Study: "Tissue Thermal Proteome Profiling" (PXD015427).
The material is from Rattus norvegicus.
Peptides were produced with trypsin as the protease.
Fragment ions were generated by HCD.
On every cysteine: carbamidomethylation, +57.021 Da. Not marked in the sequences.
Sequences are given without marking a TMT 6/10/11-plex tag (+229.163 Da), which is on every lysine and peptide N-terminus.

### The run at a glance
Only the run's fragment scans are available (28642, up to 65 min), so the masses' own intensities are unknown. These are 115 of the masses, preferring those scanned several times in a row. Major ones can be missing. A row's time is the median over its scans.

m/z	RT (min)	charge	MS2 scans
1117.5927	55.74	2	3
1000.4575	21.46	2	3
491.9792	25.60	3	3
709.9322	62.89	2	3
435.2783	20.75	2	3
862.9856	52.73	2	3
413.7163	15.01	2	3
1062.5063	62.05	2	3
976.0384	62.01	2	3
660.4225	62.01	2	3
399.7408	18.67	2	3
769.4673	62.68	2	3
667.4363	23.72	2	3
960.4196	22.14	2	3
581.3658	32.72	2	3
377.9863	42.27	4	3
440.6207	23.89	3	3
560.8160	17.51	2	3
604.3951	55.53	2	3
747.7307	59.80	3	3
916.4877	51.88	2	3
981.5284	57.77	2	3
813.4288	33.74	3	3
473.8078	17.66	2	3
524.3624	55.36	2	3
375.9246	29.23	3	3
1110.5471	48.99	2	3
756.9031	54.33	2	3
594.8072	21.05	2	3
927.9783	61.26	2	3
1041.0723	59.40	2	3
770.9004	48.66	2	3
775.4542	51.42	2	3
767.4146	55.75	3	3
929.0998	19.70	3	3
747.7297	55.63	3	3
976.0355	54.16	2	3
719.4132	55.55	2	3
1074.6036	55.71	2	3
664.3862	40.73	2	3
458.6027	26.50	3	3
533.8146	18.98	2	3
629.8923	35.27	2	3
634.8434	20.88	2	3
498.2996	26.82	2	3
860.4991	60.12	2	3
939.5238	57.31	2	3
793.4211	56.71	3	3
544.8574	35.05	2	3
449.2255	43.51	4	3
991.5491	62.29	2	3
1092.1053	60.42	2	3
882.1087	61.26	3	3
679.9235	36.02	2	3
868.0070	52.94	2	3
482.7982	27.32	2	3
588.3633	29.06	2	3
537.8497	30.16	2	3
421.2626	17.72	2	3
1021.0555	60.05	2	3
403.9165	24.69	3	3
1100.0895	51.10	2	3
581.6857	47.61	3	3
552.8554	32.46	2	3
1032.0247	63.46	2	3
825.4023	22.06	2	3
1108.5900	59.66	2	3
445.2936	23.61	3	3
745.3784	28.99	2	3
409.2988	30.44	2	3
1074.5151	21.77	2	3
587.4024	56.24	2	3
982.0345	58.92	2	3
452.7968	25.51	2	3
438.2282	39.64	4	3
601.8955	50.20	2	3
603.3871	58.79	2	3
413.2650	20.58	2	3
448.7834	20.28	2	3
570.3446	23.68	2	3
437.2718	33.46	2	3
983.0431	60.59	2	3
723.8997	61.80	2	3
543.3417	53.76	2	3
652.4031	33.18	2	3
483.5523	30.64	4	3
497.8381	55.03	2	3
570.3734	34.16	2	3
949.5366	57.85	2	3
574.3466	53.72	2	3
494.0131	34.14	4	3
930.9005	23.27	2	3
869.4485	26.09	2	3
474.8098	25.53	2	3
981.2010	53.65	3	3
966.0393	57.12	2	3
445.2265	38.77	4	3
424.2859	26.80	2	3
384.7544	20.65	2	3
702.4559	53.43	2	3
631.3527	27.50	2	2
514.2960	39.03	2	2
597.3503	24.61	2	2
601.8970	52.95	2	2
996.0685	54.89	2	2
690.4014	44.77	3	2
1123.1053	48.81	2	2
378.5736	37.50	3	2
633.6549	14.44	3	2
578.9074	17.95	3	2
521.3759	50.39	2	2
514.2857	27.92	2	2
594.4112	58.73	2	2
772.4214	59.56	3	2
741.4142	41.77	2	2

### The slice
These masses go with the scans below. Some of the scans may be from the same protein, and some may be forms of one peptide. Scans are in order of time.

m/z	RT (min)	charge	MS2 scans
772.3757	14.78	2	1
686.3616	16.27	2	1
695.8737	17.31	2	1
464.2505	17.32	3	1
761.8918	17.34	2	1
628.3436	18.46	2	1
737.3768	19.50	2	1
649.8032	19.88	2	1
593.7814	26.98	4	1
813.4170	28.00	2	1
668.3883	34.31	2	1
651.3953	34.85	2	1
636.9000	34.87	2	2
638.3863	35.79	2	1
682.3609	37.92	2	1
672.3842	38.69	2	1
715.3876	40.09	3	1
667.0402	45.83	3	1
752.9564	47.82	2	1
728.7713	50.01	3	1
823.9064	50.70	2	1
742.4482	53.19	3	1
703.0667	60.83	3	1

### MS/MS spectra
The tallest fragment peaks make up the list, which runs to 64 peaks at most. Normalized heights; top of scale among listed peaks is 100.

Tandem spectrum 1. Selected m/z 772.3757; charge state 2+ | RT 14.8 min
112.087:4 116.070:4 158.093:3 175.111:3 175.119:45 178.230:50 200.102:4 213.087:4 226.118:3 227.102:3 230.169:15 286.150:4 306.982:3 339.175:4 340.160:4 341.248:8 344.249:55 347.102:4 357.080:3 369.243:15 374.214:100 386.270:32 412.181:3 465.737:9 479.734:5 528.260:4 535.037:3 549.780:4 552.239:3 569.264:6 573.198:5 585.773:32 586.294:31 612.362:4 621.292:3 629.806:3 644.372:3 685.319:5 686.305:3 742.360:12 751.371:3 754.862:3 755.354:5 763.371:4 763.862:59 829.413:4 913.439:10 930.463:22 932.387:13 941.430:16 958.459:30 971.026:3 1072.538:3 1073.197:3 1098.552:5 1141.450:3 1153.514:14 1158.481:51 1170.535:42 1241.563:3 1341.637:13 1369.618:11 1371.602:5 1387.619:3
Call: RPECGEPDAQR
Confidence: 0.99
Protein: Nuclear pore complex protein Nup85 (Nup85, Q4QQS8)
Identified fragments:
* 374.214 = y(3)
* 763.862 = precursor-NH3^2
* 1158.481 = y(10)
* 175.119 = y(1)
* 1170.535 = b(8)
* 386.270 = b(1)
* 585.773 = b(8)^2
* 586.294 = y(5)
* 958.459 = b(6)
* 930.463 = a(6)
* 941.430 = b(6)-NH3
* 230.169 = tag ion
* 1153.514 = b(8)-NH3
* 932.387 = y(8)
* 569.264 = y(5)-NH3
* 573.198 = internal PECGE
* 685.319 = b(10)^2
* 479.734 = b(6)^2
* 286.150 = y(2)-NH3
* 347.102 = internal ECG
* 763.371 = precursor-H2O^2
* 528.260 = b(7)^2
* 829.413 = b(5)
* 213.087 = internal PD
* 612.362 = b(3)
* 200.102 = internal AQ
* 112.087 = Imm-R-NH3
* 412.181 = internal PDAQ
* 1241.563 = b(9)
* 158.093 = y(1)-NH3
* 621.292 = b(9)^2
* 227.102 = internal PE
* 1141.450 = y(10)-NH3

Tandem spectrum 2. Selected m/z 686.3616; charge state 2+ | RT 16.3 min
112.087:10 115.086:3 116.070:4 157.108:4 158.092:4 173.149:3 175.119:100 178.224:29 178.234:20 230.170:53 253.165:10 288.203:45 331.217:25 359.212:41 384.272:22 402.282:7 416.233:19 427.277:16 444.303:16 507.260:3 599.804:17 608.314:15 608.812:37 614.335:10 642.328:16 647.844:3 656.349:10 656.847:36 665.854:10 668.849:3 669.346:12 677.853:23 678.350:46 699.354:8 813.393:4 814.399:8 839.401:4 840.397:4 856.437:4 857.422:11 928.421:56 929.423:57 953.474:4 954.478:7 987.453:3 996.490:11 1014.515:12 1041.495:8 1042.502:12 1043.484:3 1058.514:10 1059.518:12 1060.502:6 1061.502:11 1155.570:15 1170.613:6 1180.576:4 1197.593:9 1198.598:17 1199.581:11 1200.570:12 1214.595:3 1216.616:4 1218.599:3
Call: EGPEGNDIRR
Confidence: 0.99
Protein: AMP deaminase 2 (Ampd2, Q02356)
Identified fragments:
* 175.119 = y(1)
* 929.423 = b(7)+i
* 928.421 = b(7)
* 230.170 = tag ion
* 359.212 = b(1)
* 331.217 = y(2)
* 677.853 = precursor-NH3^2
* 416.233 = b(2)
* 427.277 = y(3)-NH3
* 642.328 = b(4)
* 444.303 = y(3)
* 996.490 = y(9)-NH3
* 614.335 = a(4)
* 112.087 = Imm-R-NH3
* 656.349 = y(5)-NH3
* 1197.593 = b(9)
* 1041.495 = b(8)
* 699.354 = b(5)
* 157.108 = y(1)-H2O
* 158.092 = y(1)-NH3
* 1180.576 = b(9)-NH3
* 813.393 = b(6)
* 507.260 = y(9)^2

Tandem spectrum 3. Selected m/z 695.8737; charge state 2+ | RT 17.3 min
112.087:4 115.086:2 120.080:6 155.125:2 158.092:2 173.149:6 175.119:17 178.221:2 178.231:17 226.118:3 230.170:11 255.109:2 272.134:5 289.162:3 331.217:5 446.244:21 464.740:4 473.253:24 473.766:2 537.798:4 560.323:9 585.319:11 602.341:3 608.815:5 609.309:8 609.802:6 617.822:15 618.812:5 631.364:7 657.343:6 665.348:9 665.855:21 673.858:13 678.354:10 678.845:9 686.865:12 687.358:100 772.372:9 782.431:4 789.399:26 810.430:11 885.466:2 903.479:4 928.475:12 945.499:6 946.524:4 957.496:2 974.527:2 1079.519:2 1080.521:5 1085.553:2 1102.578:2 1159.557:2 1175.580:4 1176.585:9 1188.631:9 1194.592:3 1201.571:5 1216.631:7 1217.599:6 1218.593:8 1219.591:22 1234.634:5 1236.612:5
Call: TDRPQFQNR
Confidence: 0.99
Protein: Heterogeneous nuclear ribonucleoprotein U-like 1 (Hnrnpul1, D4A962)
Identified fragments:
* 687.358 = precursor-NH3^2
* 789.399 = y(6)
* 473.253 = y(7)^2
* 446.244 = b(2)
* 175.119 = y(1)
* 686.865 = precursor-H2O^2
* 928.475 = y(7)-NH3
* 585.319 = b(3)-NH3
* 810.430 = b(5)-NH3
* 230.170 = tag ion
* 1188.631 = a(8)
* 772.372 = y(6)-NH3
* 1216.631 = b(8)
* 945.499 = y(7)
* 120.080 = Imm-F
* 608.815 = b(8)^2
* 272.134 = y(2)-NH3
* 331.217 = b(1)
* 112.087 = Imm-R-NH3
* 946.524 = a(6)
* 464.740 = y(7)-NH3^2
* 226.118 = internal PQ
* 602.341 = b(3)
* 289.162 = y(2)
* 957.496 = b(6)-NH3
* 1102.578 = b(7)
* 1085.553 = b(7)-NH3
* 974.527 = b(6)
* 158.092 = y(1)-NH3

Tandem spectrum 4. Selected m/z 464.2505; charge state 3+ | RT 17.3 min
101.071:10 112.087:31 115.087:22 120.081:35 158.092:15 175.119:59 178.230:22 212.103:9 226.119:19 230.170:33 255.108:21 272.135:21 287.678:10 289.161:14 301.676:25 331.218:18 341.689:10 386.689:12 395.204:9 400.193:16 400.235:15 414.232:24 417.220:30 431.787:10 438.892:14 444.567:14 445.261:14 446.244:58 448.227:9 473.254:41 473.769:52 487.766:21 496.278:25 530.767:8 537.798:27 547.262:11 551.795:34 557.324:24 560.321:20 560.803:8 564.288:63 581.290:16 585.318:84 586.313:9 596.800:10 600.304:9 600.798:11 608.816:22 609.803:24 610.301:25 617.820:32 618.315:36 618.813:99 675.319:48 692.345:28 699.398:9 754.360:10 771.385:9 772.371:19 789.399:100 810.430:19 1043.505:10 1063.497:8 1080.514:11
The same neutral mass as scan 3, in a different charge state and at about the same time. The peaks in common include that scan's b(1), b(2), b(8)^2, y(1), y(2), y(6) and y(7)^2.
Call: TDRPQFQNR
Confidence: 0.99
Protein: Heterogeneous nuclear ribonucleoprotein U-like 1 (Hnrnpul1, D4A962)
Identified fragments:
* 789.399 = y(6)
* 585.318 = b(3)-NH3
* 564.288 = y(4)
* 175.119 = y(1)
* 446.244 = b(2)
* 675.319 = y(5)-NH3
* 473.254 = y(7)^2
* 120.081 = Imm-F
* 551.795 = b(7)^2
* 230.170 = tag ion
* 112.087 = Imm-R-NH3
* 417.220 = y(3)
* 692.345 = y(5)
* 301.676 = b(3)^2
* 414.232 = b(5)^2
* 608.816 = b(8)^2
* 487.766 = b(6)^2
* 272.135 = y(2)-NH3
* 810.430 = b(5)-NH3
* 772.371 = y(6)-NH3
* 226.119 = internal PQ
* 331.218 = b(1)
* 400.193 = y(3)-NH3
* 158.092 = y(1)-NH3
* 289.161 = y(2)
* 386.689 = y(6)-NH3^2
* 547.262 = y(4)-NH3
* 341.689 = b(4)-NH3^2
* 101.071 = Imm-Q
* 1043.505 = y(8)-NH3
* 600.304 = b(8)-NH3^2
* 395.204 = y(6)^2
* 699.398 = b(4)
* 530.767 = y(8)^2

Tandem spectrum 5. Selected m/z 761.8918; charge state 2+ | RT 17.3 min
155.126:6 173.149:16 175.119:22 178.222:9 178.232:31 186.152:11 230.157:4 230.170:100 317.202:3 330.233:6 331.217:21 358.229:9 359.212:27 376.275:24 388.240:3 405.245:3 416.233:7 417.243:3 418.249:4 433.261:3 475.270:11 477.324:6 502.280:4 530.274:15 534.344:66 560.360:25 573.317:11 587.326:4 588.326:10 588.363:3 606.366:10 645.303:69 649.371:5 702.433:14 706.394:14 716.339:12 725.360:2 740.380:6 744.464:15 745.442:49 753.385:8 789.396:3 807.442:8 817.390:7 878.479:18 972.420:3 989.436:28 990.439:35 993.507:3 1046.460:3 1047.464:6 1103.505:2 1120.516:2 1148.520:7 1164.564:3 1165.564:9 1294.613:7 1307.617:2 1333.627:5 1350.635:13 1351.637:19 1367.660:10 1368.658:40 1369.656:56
Call: EGNDATGDGTK
Confidence: 0.99
Protein: Asparagine--tRNA ligase, cytoplasmic (Nars1, F1LPV0)
Identified fragments:
* 230.170 = tag ion
* 645.303 = b(4)
* 534.344 = y(3)
* 990.439 = b(8)+i
* 989.436 = b(8)
* 359.212 = b(1)
* 376.275 = y(1)
* 331.217 = a(1)
* 878.479 = y(7)
* 530.274 = b(3)
* 706.394 = y(5)
* 716.339 = b(5)
* 807.442 = y(6)
* 753.385 = precursor-NH3^2
* 817.390 = b(6)
* 416.233 = b(2)
* 477.324 = y(2)
* 649.371 = y(4)
* 502.280 = a(3)
* 388.240 = a(2)
* 1164.564 = y(10)
* 789.396 = a(6)
* 993.507 = y(8)
* 972.420 = b(8)-NH3
* 1046.460 = b(9)

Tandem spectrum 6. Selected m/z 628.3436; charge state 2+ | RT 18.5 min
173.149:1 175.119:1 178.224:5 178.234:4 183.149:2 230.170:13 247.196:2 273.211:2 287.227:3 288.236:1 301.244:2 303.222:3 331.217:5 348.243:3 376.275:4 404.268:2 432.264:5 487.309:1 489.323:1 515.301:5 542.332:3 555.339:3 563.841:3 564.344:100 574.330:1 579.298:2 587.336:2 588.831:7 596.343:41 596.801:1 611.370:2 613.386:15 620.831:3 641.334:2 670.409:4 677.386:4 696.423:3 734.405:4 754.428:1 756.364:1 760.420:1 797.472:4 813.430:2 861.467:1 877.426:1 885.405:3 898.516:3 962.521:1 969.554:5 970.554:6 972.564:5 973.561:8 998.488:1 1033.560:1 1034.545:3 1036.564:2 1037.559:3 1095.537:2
Call: TTM[+15.9949]PGM[+15.9949]K
Confidence: 0.90
Protein: Aminopeptidase-like 1 (Npepl1, A0A8I5Y6D5)
Identified fragments:
* 596.343 = precursor-CH4SO^2
* 613.386 = y(4)-CH4SO
* 230.170 = tag ion
* 432.264 = b(2)
* 331.217 = b(1)
* 515.301 = b(3)-CH4SO
* 376.275 = y(1)
* 677.386 = y(4)
* 303.222 = a(1)
* 579.298 = b(3)
* 404.268 = a(2)
* 861.467 = y(6)-CH4SO
* 760.420 = y(5)-CH4SO

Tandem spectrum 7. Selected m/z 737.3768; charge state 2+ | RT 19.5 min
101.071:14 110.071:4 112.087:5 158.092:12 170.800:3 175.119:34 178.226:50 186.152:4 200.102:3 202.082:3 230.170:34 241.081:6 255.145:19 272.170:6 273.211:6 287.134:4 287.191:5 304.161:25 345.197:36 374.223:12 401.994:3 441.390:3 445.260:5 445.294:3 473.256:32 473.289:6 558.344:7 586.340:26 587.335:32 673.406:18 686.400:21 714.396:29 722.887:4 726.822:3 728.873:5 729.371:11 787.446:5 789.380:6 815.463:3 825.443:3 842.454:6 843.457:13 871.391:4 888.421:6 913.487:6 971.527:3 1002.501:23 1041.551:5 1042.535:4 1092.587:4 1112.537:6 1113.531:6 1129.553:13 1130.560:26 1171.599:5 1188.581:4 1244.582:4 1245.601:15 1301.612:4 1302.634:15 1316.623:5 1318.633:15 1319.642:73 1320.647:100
Call: DQLQQAQEER
Confidence: 0.99
Protein: GRIP1-associated protein 1 (Gripap1, Q9JHZ4)
Identified fragments:
* 345.197 = b(1)
* 175.119 = y(1)
* 230.170 = tag ion
* 473.256 = b(2)
* 714.396 = b(4)
* 586.340 = b(3)
* 304.161 = y(2)
* 101.071 = Imm-Q
* 1129.553 = y(9)
* 158.092 = y(1)-NH3
* 558.344 = a(3)
* 1113.531 = y(9)-NH3+i
* 888.421 = y(7)
* 842.454 = b(5)
* 1112.537 = y(9)-NH3
* 913.487 = b(6)
* 112.087 = Imm-R-NH3
* 445.260 = a(2)
* 1041.551 = b(7)
* 287.134 = y(2)-NH3
* 871.391 = y(7)-NH3
Probable co-eluting peptide: GSVNVTSNSQPR/2 at m/z 737.89, with y(2) 272.170, b(2) 374.223, b(3) 473.289, b(4) 587.335, b(5) 686.400, b(6) 787.446, y(7) 789.380, y(9) 1002.501

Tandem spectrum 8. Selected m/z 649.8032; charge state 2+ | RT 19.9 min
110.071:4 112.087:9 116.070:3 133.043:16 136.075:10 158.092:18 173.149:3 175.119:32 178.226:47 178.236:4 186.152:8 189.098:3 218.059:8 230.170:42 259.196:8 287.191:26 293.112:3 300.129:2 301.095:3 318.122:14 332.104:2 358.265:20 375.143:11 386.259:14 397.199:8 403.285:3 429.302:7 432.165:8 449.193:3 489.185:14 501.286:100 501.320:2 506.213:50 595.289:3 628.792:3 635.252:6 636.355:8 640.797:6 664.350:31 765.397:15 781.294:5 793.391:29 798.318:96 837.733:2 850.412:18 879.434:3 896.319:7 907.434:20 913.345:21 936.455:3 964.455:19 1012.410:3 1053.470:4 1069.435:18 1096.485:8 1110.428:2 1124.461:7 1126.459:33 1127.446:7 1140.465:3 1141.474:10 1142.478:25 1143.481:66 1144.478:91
Call: GVDYEGGGCR
Confidence: 0.99
Protein: Multifunctional procollagen lysine hydroxylase and glycosyltransferase LH3 (Plod3, Q5U367)
Identified fragments:
* 501.286 = b(3)
* 798.318 = y(7)
* 506.213 = y(5)
* 230.170 = tag ion
* 175.119 = y(1)
* 664.350 = b(4)
* 793.391 = b(5)
* 287.191 = b(1)
* 913.345 = y(8)
* 907.434 = b(7)
* 358.265 = a(2)
* 964.455 = b(8)
* 158.092 = y(1)-NH3
* 850.412 = b(6)
* 133.043 = Imm-C(cam)
* 765.397 = a(5)
* 318.122 = y(2)-NH3
* 489.185 = y(5)-NH3
* 386.259 = b(2)
* 375.143 = y(3)-NH3
* 136.075 = Imm-Y
* 112.087 = Imm-R-NH3
* 259.196 = a(1)
* 636.355 = a(4)
* 432.165 = y(4)-NH3
* 218.059 = internal GC
* 896.319 = y(8)-NH3
* 635.252 = y(6)
* 640.797 = precursor-H2O^2
* 781.294 = y(7)-NH3
* 936.455 = a(8)
* 879.434 = a(7)
* 449.193 = y(4)
* 293.112 = internal YE
* 1012.410 = y(9)
* 332.104 = internal GGGC

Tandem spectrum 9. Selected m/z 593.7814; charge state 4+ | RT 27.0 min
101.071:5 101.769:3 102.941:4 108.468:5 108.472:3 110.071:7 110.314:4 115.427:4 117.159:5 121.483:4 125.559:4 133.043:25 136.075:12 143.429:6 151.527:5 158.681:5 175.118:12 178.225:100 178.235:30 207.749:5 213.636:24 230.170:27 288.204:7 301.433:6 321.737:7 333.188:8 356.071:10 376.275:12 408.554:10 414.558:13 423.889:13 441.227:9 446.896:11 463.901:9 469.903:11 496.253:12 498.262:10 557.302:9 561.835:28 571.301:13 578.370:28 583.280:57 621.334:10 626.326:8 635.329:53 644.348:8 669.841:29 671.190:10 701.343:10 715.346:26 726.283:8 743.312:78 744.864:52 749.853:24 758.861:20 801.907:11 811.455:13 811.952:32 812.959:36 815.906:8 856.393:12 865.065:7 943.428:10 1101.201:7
Call: SHTGERPFQCSLCSYASR
Confidence: 0.99
Protein: Transcriptional repressor CTCF (Ctcf, Q9R1D1)
Identified fragments:
* 743.312 = y(6)
* 583.280 = y(5)
* 635.329 = b(9)^2
* 230.170 = tag ion
* 715.346 = b(10)^2
* 133.043 = Imm-C(cam)
* 749.853 = b(11)-H2O^2
* 758.861 = b(11)^2
* 571.301 = b(8)^2
* 423.889 = b(9)^3
* 496.253 = y(4)
* 136.075 = Imm-Y
* 175.118 = y(1)
* 856.393 = y(7)
* 943.428 = y(8)
* 726.283 = y(6)-NH3
* 626.326 = b(9)-H2O^2
* 333.188 = y(3)
* 110.071 = Imm-H
* 101.071 = Imm-Q

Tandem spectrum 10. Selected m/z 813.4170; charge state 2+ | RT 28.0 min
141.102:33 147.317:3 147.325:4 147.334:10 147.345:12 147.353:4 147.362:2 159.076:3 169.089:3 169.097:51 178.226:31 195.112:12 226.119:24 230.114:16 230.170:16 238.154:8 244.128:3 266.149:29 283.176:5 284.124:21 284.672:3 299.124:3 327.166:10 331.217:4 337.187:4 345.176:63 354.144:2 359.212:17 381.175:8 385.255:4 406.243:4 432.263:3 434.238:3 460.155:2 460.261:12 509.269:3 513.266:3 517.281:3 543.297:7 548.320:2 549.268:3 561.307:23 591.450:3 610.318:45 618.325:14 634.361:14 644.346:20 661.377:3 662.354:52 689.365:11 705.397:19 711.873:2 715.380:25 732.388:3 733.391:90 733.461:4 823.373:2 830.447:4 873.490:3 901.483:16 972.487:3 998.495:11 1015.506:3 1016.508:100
Call: ETTTAPADPPAPAGT
Confidence: 0.99
Protein: ATP-dependent Clp protease proteolytic subunit (Clpp, A6KQT9)
Identified fragments:
* 1016.508 = b(8)
* 733.391 = b(5)
* 345.176 = y(4)
* 662.354 = b(4)
* 169.097 = internal AP
* 610.318 = y(7)
* 141.102 = internal AP-CO
* 266.149 = internal PPA
* 715.380 = b(5)-H2O
* 226.119 = internal PAG
* 561.307 = b(3)
* 284.124 = internal PAD
* 644.346 = b(4)-H2O
* 705.397 = a(5)
* 359.212 = b(1)
* 230.170 = tag ion
* 230.114 = y(3)-H2O
* 901.483 = b(7)
* 634.361 = a(4)
* 460.261 = b(2)
* 195.112 = internal PP
* 998.495 = b(8)-H2O
* 327.166 = y(4)-H2O
* 381.175 = internal PADP
* 543.297 = b(3)-H2O
* 830.447 = b(6)
* 331.217 = a(1)
* 337.187 = internal PAPA
* 159.076 = y(2)-H2O
* 434.238 = internal PPAPA
* 549.268 = internal PADPPA
* 873.490 = a(7)
* 432.263 = a(2)
* 513.266 = y(6)

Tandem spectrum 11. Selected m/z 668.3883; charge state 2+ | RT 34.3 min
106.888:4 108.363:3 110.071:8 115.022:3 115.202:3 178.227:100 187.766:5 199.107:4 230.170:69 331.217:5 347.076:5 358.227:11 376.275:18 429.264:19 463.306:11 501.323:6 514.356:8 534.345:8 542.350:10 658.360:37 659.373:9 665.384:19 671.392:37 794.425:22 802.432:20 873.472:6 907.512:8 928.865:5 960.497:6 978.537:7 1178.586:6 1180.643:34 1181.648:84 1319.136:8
Call: GAAIEMASK
Confidence: 0.99
Protein: Rho GTPase-activating protein 12 (Arhgap12, A0A8I6AN18)
Identified fragments:
* 230.170 = tag ion
* 671.392 = b(5)
* 794.425 = y(5)
* 802.432 = b(6)
* 429.264 = b(3)
* 665.384 = y(4)
* 376.275 = y(1)
* 358.227 = b(2)
* 463.306 = y(2)
* 542.350 = b(4)
* 659.373 = precursor-H2O^2
* 514.356 = a(4)
* 534.345 = y(3)
* 907.512 = y(6)
* 978.537 = y(7)
* 960.497 = b(8)
* 873.472 = b(7)

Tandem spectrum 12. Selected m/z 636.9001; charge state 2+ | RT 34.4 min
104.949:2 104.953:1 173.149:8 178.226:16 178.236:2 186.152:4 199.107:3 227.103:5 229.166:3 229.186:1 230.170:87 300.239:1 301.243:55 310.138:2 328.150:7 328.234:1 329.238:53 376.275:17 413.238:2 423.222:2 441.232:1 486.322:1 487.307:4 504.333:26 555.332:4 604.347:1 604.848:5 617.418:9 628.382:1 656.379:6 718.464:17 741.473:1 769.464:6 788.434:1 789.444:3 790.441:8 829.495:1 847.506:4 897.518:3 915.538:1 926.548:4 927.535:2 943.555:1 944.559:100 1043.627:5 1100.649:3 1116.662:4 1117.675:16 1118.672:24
Call: VPETIQK
Confidence: 0.99
Protein: GTP:AMP phosphotransferase AK3, mitochondrial (Ak3, P29411)
Identified fragments:
* 944.559 = y(6)
* 230.170 = tag ion
* 301.243 = a(1)
* 329.238 = b(1)
* 504.333 = y(2)
* 376.275 = y(1)
* 718.464 = y(4)
* 617.418 = y(3)
* 328.150 = internal PET
* 656.379 = b(4)
* 769.464 = b(5)
* 227.103 = internal PE
* 847.506 = y(5)
* 555.332 = b(3)
* 926.548 = y(6)-H2O
* 487.307 = y(2)-NH3
* 897.518 = b(6)
* 199.107 = internal PE-CO
* 310.138 = internal PET-H2O
* 927.535 = y(6)-NH3
* 441.232 = internal PETI
* 628.382 = precursor-NH3^2
* 741.473 = a(5)
* 486.322 = y(2)-H2O
* 829.495 = y(5)-H2O

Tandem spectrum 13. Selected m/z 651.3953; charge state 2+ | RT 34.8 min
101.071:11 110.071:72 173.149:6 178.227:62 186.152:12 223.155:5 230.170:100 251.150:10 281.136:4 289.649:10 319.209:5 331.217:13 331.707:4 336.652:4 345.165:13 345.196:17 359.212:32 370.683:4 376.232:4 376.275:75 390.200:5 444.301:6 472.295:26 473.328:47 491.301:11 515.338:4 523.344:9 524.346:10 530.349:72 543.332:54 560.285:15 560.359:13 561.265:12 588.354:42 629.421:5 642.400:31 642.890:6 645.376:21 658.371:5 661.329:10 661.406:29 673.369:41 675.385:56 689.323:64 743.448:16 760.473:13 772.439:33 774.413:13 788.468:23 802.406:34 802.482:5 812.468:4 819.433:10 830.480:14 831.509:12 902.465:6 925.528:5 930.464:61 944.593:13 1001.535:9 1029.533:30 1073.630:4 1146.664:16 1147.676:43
Call: DTGGLVPGK
Confidence: 0.95
Protein: HEAT repeat containing 5A (Heatr5a, A0ABK0LG41)
Identified fragments:
* 230.170 = tag ion
* 376.275 = y(1)
* 530.349 = y(3)
* 673.369 = b(5)
* 772.439 = b(6)
* 645.376 = a(5)
* 345.196 = b(1)
* 560.285 = b(4)
* 629.421 = y(4)
Probable co-eluting peptide: ELAVTSPK/2 at m/z 651.91, with b(2) 472.295, y(2) 473.328, b(3) 543.332, y(3) 560.359, b(4) 642.400, y(4) 661.406, b(5) 743.448, y(5) 760.473, b(6) 830.480, y(6) 831.509, y(7) 944.593

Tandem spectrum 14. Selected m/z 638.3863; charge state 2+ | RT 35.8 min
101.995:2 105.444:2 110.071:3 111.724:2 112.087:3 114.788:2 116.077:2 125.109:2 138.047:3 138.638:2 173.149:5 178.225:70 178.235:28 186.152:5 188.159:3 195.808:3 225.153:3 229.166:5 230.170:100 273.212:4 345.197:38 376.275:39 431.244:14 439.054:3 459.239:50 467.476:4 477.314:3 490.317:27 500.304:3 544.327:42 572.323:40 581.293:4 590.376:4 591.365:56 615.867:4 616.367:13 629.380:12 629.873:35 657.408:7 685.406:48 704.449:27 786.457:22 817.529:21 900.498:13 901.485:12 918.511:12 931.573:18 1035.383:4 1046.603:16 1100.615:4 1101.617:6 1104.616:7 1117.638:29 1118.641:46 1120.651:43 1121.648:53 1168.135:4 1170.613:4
Call: N[+0.9840]NLLTNK
Confidence: 0.99
Protein: Guanine deaminase (Gda, Q9WTT6)
Identified fragments:
* 230.170 = tag ion
* 591.365 = y(3)
* 459.239 = b(2)
* 685.406 = b(4)
* 544.327 = a(3)
* 572.323 = b(3)
* 376.275 = y(1)
* 345.197 = b(1)
* 629.873 = precursor-NH3^2
* 704.449 = y(4)
* 490.317 = y(2)
* 786.457 = b(5)
* 817.529 = y(5)
* 931.573 = y(6)
* 431.244 = a(2)
* 900.498 = b(6)
* 629.380 = precursor-H2O^2
* 657.408 = a(4)

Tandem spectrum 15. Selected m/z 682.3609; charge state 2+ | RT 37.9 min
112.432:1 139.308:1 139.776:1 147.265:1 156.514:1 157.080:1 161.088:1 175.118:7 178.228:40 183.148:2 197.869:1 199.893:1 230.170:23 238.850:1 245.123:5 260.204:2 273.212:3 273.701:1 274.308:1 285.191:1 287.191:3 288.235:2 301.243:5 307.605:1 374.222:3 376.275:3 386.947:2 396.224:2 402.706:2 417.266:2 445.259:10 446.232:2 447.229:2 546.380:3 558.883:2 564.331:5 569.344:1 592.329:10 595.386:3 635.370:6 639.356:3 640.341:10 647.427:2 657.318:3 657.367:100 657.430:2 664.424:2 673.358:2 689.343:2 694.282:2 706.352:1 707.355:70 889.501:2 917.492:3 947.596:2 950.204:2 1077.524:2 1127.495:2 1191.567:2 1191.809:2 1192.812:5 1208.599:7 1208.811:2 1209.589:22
Call: GSAFDPLGQSR
Confidence: 0.99
Protein: Intraflagellar transport 88 (Ift88, A0A096MK92)
Identified fragments:
* 657.367 = y(6)
* 707.355 = b(5)
* 230.170 = tag ion
* 445.259 = b(3)
* 592.329 = b(4)
* 640.341 = y(6)-NH3
* 175.118 = y(1)
* 245.123 = y(2)-NH3
* 564.331 = a(4)
* 374.222 = b(2)
* 917.492 = b(7)
* 287.191 = b(1)
* 639.356 = y(6)-H2O
* 673.358 = precursor-H2O^2
* 889.501 = a(7)
* 1077.524 = y(10)
* 396.224 = internal PLGQ
* 689.343 = b(5)-H2O
* 447.229 = y(4)
* 417.266 = a(3)

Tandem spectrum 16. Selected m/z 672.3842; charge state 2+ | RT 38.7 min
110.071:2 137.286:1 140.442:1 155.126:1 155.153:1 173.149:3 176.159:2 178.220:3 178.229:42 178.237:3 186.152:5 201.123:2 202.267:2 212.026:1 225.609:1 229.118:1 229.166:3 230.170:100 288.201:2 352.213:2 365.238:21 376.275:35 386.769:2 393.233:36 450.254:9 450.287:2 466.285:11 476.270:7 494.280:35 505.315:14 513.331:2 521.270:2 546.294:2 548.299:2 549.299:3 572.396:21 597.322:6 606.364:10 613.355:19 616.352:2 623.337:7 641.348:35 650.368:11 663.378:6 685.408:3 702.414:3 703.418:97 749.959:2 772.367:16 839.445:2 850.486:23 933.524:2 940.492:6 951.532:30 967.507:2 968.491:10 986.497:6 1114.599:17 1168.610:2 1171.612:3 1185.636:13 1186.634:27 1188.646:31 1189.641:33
Call: YTFPTEK
Confidence: 0.99
Protein: Guanine deaminase (Gda, Q9WTT6)
Identified fragments:
* 230.170 = tag ion
* 703.418 = y(4)
* 393.233 = b(1)
* 494.280 = b(2)
* 376.275 = y(1)
* 641.348 = b(3)
* 951.532 = y(6)
* 850.486 = y(5)
* 365.238 = a(1)
* 613.355 = a(3)
* 505.315 = y(2)
* 466.285 = a(2)
* 606.364 = y(3)
* 968.491 = b(6)
* 476.270 = y(6)^2
* 623.337 = b(3)-H2O
* 663.378 = precursor-H2O^2
* 940.492 = a(6)
* 685.408 = y(4)-H2O
* 933.524 = y(6)-H2O
* 352.213 = y(4)^2
* 839.445 = b(5)

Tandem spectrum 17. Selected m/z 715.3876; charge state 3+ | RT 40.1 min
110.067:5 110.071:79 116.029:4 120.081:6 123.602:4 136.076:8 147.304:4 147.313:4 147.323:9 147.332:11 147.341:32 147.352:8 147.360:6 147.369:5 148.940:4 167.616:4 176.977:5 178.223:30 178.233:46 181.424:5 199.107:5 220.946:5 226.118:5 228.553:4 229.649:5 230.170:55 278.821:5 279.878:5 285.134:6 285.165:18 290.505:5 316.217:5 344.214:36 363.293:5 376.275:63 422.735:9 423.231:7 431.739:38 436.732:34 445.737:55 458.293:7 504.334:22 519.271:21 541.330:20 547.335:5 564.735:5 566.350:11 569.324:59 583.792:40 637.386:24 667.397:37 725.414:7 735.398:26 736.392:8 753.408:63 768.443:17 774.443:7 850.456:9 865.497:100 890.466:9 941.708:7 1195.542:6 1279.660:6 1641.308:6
Call: NPQPSHFELPTYQK
Confidence: 0.99
Protein: Nonsense-mediated mRNA decay factor SMG8 (Smg8, D3ZQ80)
Identified fragments:
* 865.497 = y(5)
* 110.071 = Imm-H
* 376.275 = y(1)
* 753.408 = b(5)
* 569.324 = b(3)
* 230.170 = tag ion
* 445.737 = b(6)^2
* 583.792 = b(8)^2
* 667.397 = y(3)
* 344.214 = b(1)
* 436.732 = b(6)-H2O^2
* 735.398 = b(5)-H2O
* 504.334 = y(2)
* 519.271 = b(7)^2
* 541.330 = a(3)
* 768.443 = y(4)
* 890.466 = b(6)
* 136.076 = Imm-Y
* 725.414 = a(5)
* 1279.660 = b(9)
* 120.081 = Imm-F
* 285.134 = internal HF
* 316.217 = a(1)
* 199.107 = internal PT
* 226.118 = internal PQ

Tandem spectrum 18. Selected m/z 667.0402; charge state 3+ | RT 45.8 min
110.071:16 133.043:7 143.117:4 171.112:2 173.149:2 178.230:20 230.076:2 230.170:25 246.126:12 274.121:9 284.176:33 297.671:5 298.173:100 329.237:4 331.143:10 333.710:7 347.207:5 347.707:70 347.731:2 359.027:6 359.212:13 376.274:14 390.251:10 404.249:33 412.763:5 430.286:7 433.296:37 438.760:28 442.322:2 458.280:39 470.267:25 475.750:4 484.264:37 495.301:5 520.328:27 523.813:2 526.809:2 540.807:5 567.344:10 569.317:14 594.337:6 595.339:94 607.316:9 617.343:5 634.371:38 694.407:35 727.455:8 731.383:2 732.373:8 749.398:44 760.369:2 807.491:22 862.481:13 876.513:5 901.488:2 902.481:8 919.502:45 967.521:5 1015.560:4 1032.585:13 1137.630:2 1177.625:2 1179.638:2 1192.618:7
Call: EVHVLCLGLDNSGK
Confidence: 0.99
Protein: ADP-ribosylation factor-like protein 6 (Arl6, A0ABK0LT77)
Identified fragments:
* 298.173 = b(3)^2
* 595.339 = b(3)
* 347.707 = b(4)^2
* 919.502 = y(7)
* 749.398 = y(5)
* 458.280 = b(2)
* 634.371 = y(4)
* 433.296 = y(2)
* 484.264 = b(6)^2
* 694.407 = b(4)
* 404.249 = b(5)^2
* 520.328 = y(3)
* 230.170 = tag ion
* 807.491 = b(5)
* 110.071 = Imm-H
* 569.317 = b(8)^2
* 376.274 = y(1)
* 359.212 = b(1)
* 862.481 = y(6)
* 1032.585 = y(8)
* 246.126 = internal LC-CO
* 331.143 = internal CLG
* 567.344 = a(3)
* 274.121 = internal LC
* 902.481 = y(7)-NH3
* 732.373 = y(5)-NH3
* 430.286 = a(2)
* 1192.618 = y(9)
* 133.043 = Imm-C(cam)
* 540.807 = b(7)^2
* 617.343 = y(4)-NH3
* 967.521 = b(6)
* 1015.560 = y(8)-NH3
* 143.117 = internal LG-CO
* 901.488 = y(7)-H2O
* 171.112 = internal LG
* 1137.630 = b(8)
* 731.383 = y(5)-H2O
* 230.076 = internal DN

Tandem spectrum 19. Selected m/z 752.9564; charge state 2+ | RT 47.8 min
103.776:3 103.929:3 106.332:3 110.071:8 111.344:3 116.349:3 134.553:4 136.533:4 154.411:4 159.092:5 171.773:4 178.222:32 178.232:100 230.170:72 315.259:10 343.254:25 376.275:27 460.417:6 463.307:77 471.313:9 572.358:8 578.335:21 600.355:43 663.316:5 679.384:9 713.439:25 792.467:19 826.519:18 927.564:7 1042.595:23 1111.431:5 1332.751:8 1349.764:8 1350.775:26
Call: LQEILTN[+0.9840]SK
Confidence: 0.99
Protein: GRIP1-associated protein 1 (Gripap1, Q9JHZ4)
Identified fragments:
* 463.307 = y(2)
* 230.170 = tag ion
* 600.355 = b(3)
* 376.275 = y(1)
* 713.439 = b(4)
* 343.254 = b(1)
* 1042.595 = b(7)
* 578.335 = y(3)
* 792.467 = y(5)
* 826.519 = b(5)
* 315.259 = a(1)
* 679.384 = y(4)
* 471.313 = b(2)
* 572.358 = a(3)
* 927.564 = b(6)

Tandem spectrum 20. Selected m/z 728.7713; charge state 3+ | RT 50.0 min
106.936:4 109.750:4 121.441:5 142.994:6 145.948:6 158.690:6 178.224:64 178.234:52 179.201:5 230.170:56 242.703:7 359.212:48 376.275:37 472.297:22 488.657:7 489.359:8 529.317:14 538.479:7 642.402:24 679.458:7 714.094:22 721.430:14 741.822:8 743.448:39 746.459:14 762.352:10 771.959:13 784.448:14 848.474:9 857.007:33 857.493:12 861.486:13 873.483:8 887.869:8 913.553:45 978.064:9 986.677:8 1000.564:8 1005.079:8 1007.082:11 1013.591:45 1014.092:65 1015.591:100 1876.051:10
Call: ELGITPTIIRDEQLK
Confidence: 0.99
Protein: Aminopeptidase-like 1 (Npepl1, A0A8I5Y6D5)
Identified fragments:
* 230.170 = tag ion
* 359.212 = b(1)
* 913.553 = y(14)^2
* 743.448 = b(5)
* 376.275 = y(1)
* 857.007 = y(13)^2
* 642.402 = b(4)
* 472.297 = b(2)
* 784.448 = b(12)^2
* 721.430 = y(10)^2
* 529.317 = b(3)
* 746.459 = y(4)
* 861.486 = y(5)
* 771.959 = y(11)^2
* 848.474 = b(13)^2
* 489.359 = y(2)
* 1000.564 = y(6)-NH3

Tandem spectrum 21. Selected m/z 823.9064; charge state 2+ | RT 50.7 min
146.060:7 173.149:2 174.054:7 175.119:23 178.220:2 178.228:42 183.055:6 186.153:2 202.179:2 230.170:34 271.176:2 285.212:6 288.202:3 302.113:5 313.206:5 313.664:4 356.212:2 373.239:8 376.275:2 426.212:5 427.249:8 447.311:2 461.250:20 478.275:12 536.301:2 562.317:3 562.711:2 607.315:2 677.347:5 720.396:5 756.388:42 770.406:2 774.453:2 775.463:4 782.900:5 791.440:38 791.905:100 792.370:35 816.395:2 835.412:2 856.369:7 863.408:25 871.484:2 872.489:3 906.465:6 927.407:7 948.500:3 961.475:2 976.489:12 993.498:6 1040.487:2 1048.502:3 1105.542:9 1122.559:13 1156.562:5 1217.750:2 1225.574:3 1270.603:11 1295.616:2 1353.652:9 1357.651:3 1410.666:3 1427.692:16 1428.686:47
Call: M[+15.9949]NYSDAIEW[+3.9949]LR
Confidence: 0.90
Protein: Asparagine--tRNA ligase, cytoplasmic (Nars1, F1LPV0)
Identified fragments:
* 791.905 = precursor-CH4SO^2
* 791.440 = y(6)
* 792.370 = b(5)-CH4SO
* 230.170 = tag ion
* 863.408 = b(6)-CH4SO
* 175.119 = y(1)
* 461.250 = y(3)-NH3
* 976.489 = b(7)-CH4SO
* 478.275 = y(3)
* 1270.603 = y(10)
* 427.249 = b(2)-CH4SO
* 856.369 = b(5)
* 927.407 = b(6)
* 906.465 = y(7)
* 993.498 = y(8)
* 1156.562 = y(9)
* 720.396 = y(5)
* 677.347 = b(4)-CH4SO
* 288.202 = y(2)
* 1295.616 = b(9)-CH4SO
* 1040.487 = b(7)
* 271.176 = y(2)-NH3
* 607.315 = y(4)

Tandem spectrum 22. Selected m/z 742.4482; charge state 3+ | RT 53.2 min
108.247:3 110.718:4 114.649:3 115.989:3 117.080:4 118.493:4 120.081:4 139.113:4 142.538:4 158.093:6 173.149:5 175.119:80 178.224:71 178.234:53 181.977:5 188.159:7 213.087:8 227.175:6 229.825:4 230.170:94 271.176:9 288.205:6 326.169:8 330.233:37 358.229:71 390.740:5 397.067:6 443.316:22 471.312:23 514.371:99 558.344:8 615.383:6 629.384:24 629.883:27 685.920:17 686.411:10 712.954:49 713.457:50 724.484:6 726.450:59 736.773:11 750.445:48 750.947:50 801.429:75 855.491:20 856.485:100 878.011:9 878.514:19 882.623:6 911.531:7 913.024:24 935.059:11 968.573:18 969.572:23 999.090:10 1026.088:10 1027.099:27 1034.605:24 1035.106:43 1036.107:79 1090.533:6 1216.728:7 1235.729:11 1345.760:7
Call: QISQDVKLEPDILLR
Confidence: 0.99
Protein: AMP deaminase 2 (Ampd2, Q02356)
Identified fragments:
* 856.485 = b(11)^2
* 514.371 = y(4)
* 230.170 = tag ion
* 175.119 = y(1)
* 801.429 = b(5)
* 358.229 = b(1)
* 726.450 = y(6)
* 713.457 = y(10)^2+i
* 750.947 = b(9)^2+i
* 712.954 = y(10)^2
* 750.445 = b(9)^2
* 330.233 = a(1)
* 629.883 = b(7)^2+i
* 629.384 = b(7)^2
* 913.024 = b(12)^2
* 969.572 = b(13)^2
* 471.312 = b(2)
* 443.316 = a(2)
* 855.491 = y(7)
* 968.573 = y(8)
* 685.920 = b(8)^2
* 736.773 = precursor-NH3^3
* 686.411 = b(4)
* 271.176 = y(2)-NH3
* 878.011 = y(13)^2
* 213.087 = internal PD
* 326.169 = internal PDI
* 558.344 = b(3)
* 288.205 = y(2)
* 158.093 = y(1)-NH3
* 227.175 = internal IL

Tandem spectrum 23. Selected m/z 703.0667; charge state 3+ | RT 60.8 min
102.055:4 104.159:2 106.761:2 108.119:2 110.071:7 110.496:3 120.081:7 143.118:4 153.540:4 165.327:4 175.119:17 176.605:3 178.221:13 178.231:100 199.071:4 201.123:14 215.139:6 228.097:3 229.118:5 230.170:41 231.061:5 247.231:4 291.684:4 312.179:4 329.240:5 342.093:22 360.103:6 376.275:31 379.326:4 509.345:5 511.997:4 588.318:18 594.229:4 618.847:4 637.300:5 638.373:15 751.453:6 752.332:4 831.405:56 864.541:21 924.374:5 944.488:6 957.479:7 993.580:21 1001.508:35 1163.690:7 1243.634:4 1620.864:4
Call: VGSDQDLGIELLNVLHR
Confidence: 0.90
Protein: HEAT repeat containing 5A (Heatr5a, A0ABK0LG41)
Identified fragments:
* 831.405 = b(6)
* 230.170 = tag ion
* 1001.508 = b(8)
* 993.580 = y(8)
* 864.541 = y(7)
* 588.318 = b(4)
* 175.119 = y(1)
* 638.373 = y(5)
* 1163.690 = y(10)
* 110.071 = Imm-H
* 944.488 = b(7)
* 751.453 = y(6)
* 329.240 = b(1)
* 1243.634 = b(10)
* 102.055 = Imm-E
* 312.179 = y(2)

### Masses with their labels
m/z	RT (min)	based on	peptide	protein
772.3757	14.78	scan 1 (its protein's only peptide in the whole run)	RPECGEPDAQR	Nup85 (rests on one peptide)
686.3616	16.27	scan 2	EGPEGNDIRR	Ampd2
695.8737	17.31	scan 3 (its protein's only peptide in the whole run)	TDRPQFQNR	Hnrnpul1 (rests on one peptide)
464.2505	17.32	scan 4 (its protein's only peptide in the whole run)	TDRPQFQNR	Hnrnpul1 (rests on one peptide)
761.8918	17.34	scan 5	EGNDATGDGTK	Nars1
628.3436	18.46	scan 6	TTM[+15.9949]PGM[+15.9949]K	Npepl1
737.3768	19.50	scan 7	DQLQQAQEER	Gripap1
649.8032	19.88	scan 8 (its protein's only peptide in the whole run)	GVDYEGGGCR	Plod3 (rests on one peptide)
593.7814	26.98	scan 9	SHTGERPFQCSLCSYASR	Ctcf
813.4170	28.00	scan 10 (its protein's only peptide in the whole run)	ETTTAPADPPAPAGT	Clpp (rests on one peptide)
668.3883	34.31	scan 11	GAAIEMASK	Arhgap12
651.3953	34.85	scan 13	DTGGLVPGK	Heatr5a
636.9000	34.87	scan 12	VPETIQK	Ak3
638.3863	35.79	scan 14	N[+0.9840]NLLTNK	Gda
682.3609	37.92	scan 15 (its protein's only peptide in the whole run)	GSAFDPLGQSR	Ift88 (rests on one peptide)
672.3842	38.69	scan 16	YTFPTEK	Gda
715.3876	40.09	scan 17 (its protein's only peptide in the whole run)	NPQPSHFELPTYQK	Smg8 (rests on one peptide)
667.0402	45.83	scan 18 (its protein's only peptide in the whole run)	EVHVLCLGLDNSGK	Arl6 (rests on one peptide)
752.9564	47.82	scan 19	LQEILTN[+0.9840]SK	Gripap1
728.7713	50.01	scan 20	ELGITPTIIRDEQLK	Npepl1
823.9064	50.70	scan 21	M[+15.9949]NYSDAIEW[+3.9949]LR	Nars1
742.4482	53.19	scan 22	QISQDVKLEPDILLR	Ampd2
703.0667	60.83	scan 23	VGSDQDLGIELLNVLHR	Heatr5a

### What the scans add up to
- Scans 2 and 22: 2 peptides of AMP deaminase 2 (Ampd2, Q02356). These scans cover residues 111-125 and 769-778 of its 824 residues.
- Scans 5 and 21: 2 peptides of Asparagine--tRNA ligase, cytoplasmic (Nars1, F1LPV0). These scans cover residues 23-33 and 402-412 of its 559 residues.
- Scans 6 and 20: 2 peptides of Aminopeptidase-like 1 (Npepl1, A0A8I5Y6D5). These scans cover residues 207-221 and 275-281 of its 566 residues.
- Scans 7 and 19: 2 peptides of GRIP1-associated protein 1 (Gripap1, Q9JHZ4). These scans cover residues 566-575 and 628-636 of its 837 residues.
- Scans 13 and 23: 2 peptides of HEAT repeat containing 5A (Heatr5a, A0ABK0LG41). These scans cover residues 1608-1624 and 1680-1688 of its 2051 residues.
- Scans 14 and 16: 2 peptides of Guanine deaminase (Gda, Q9WTT6). These scans cover residues 106-112 and 268-274 of its 454 residues.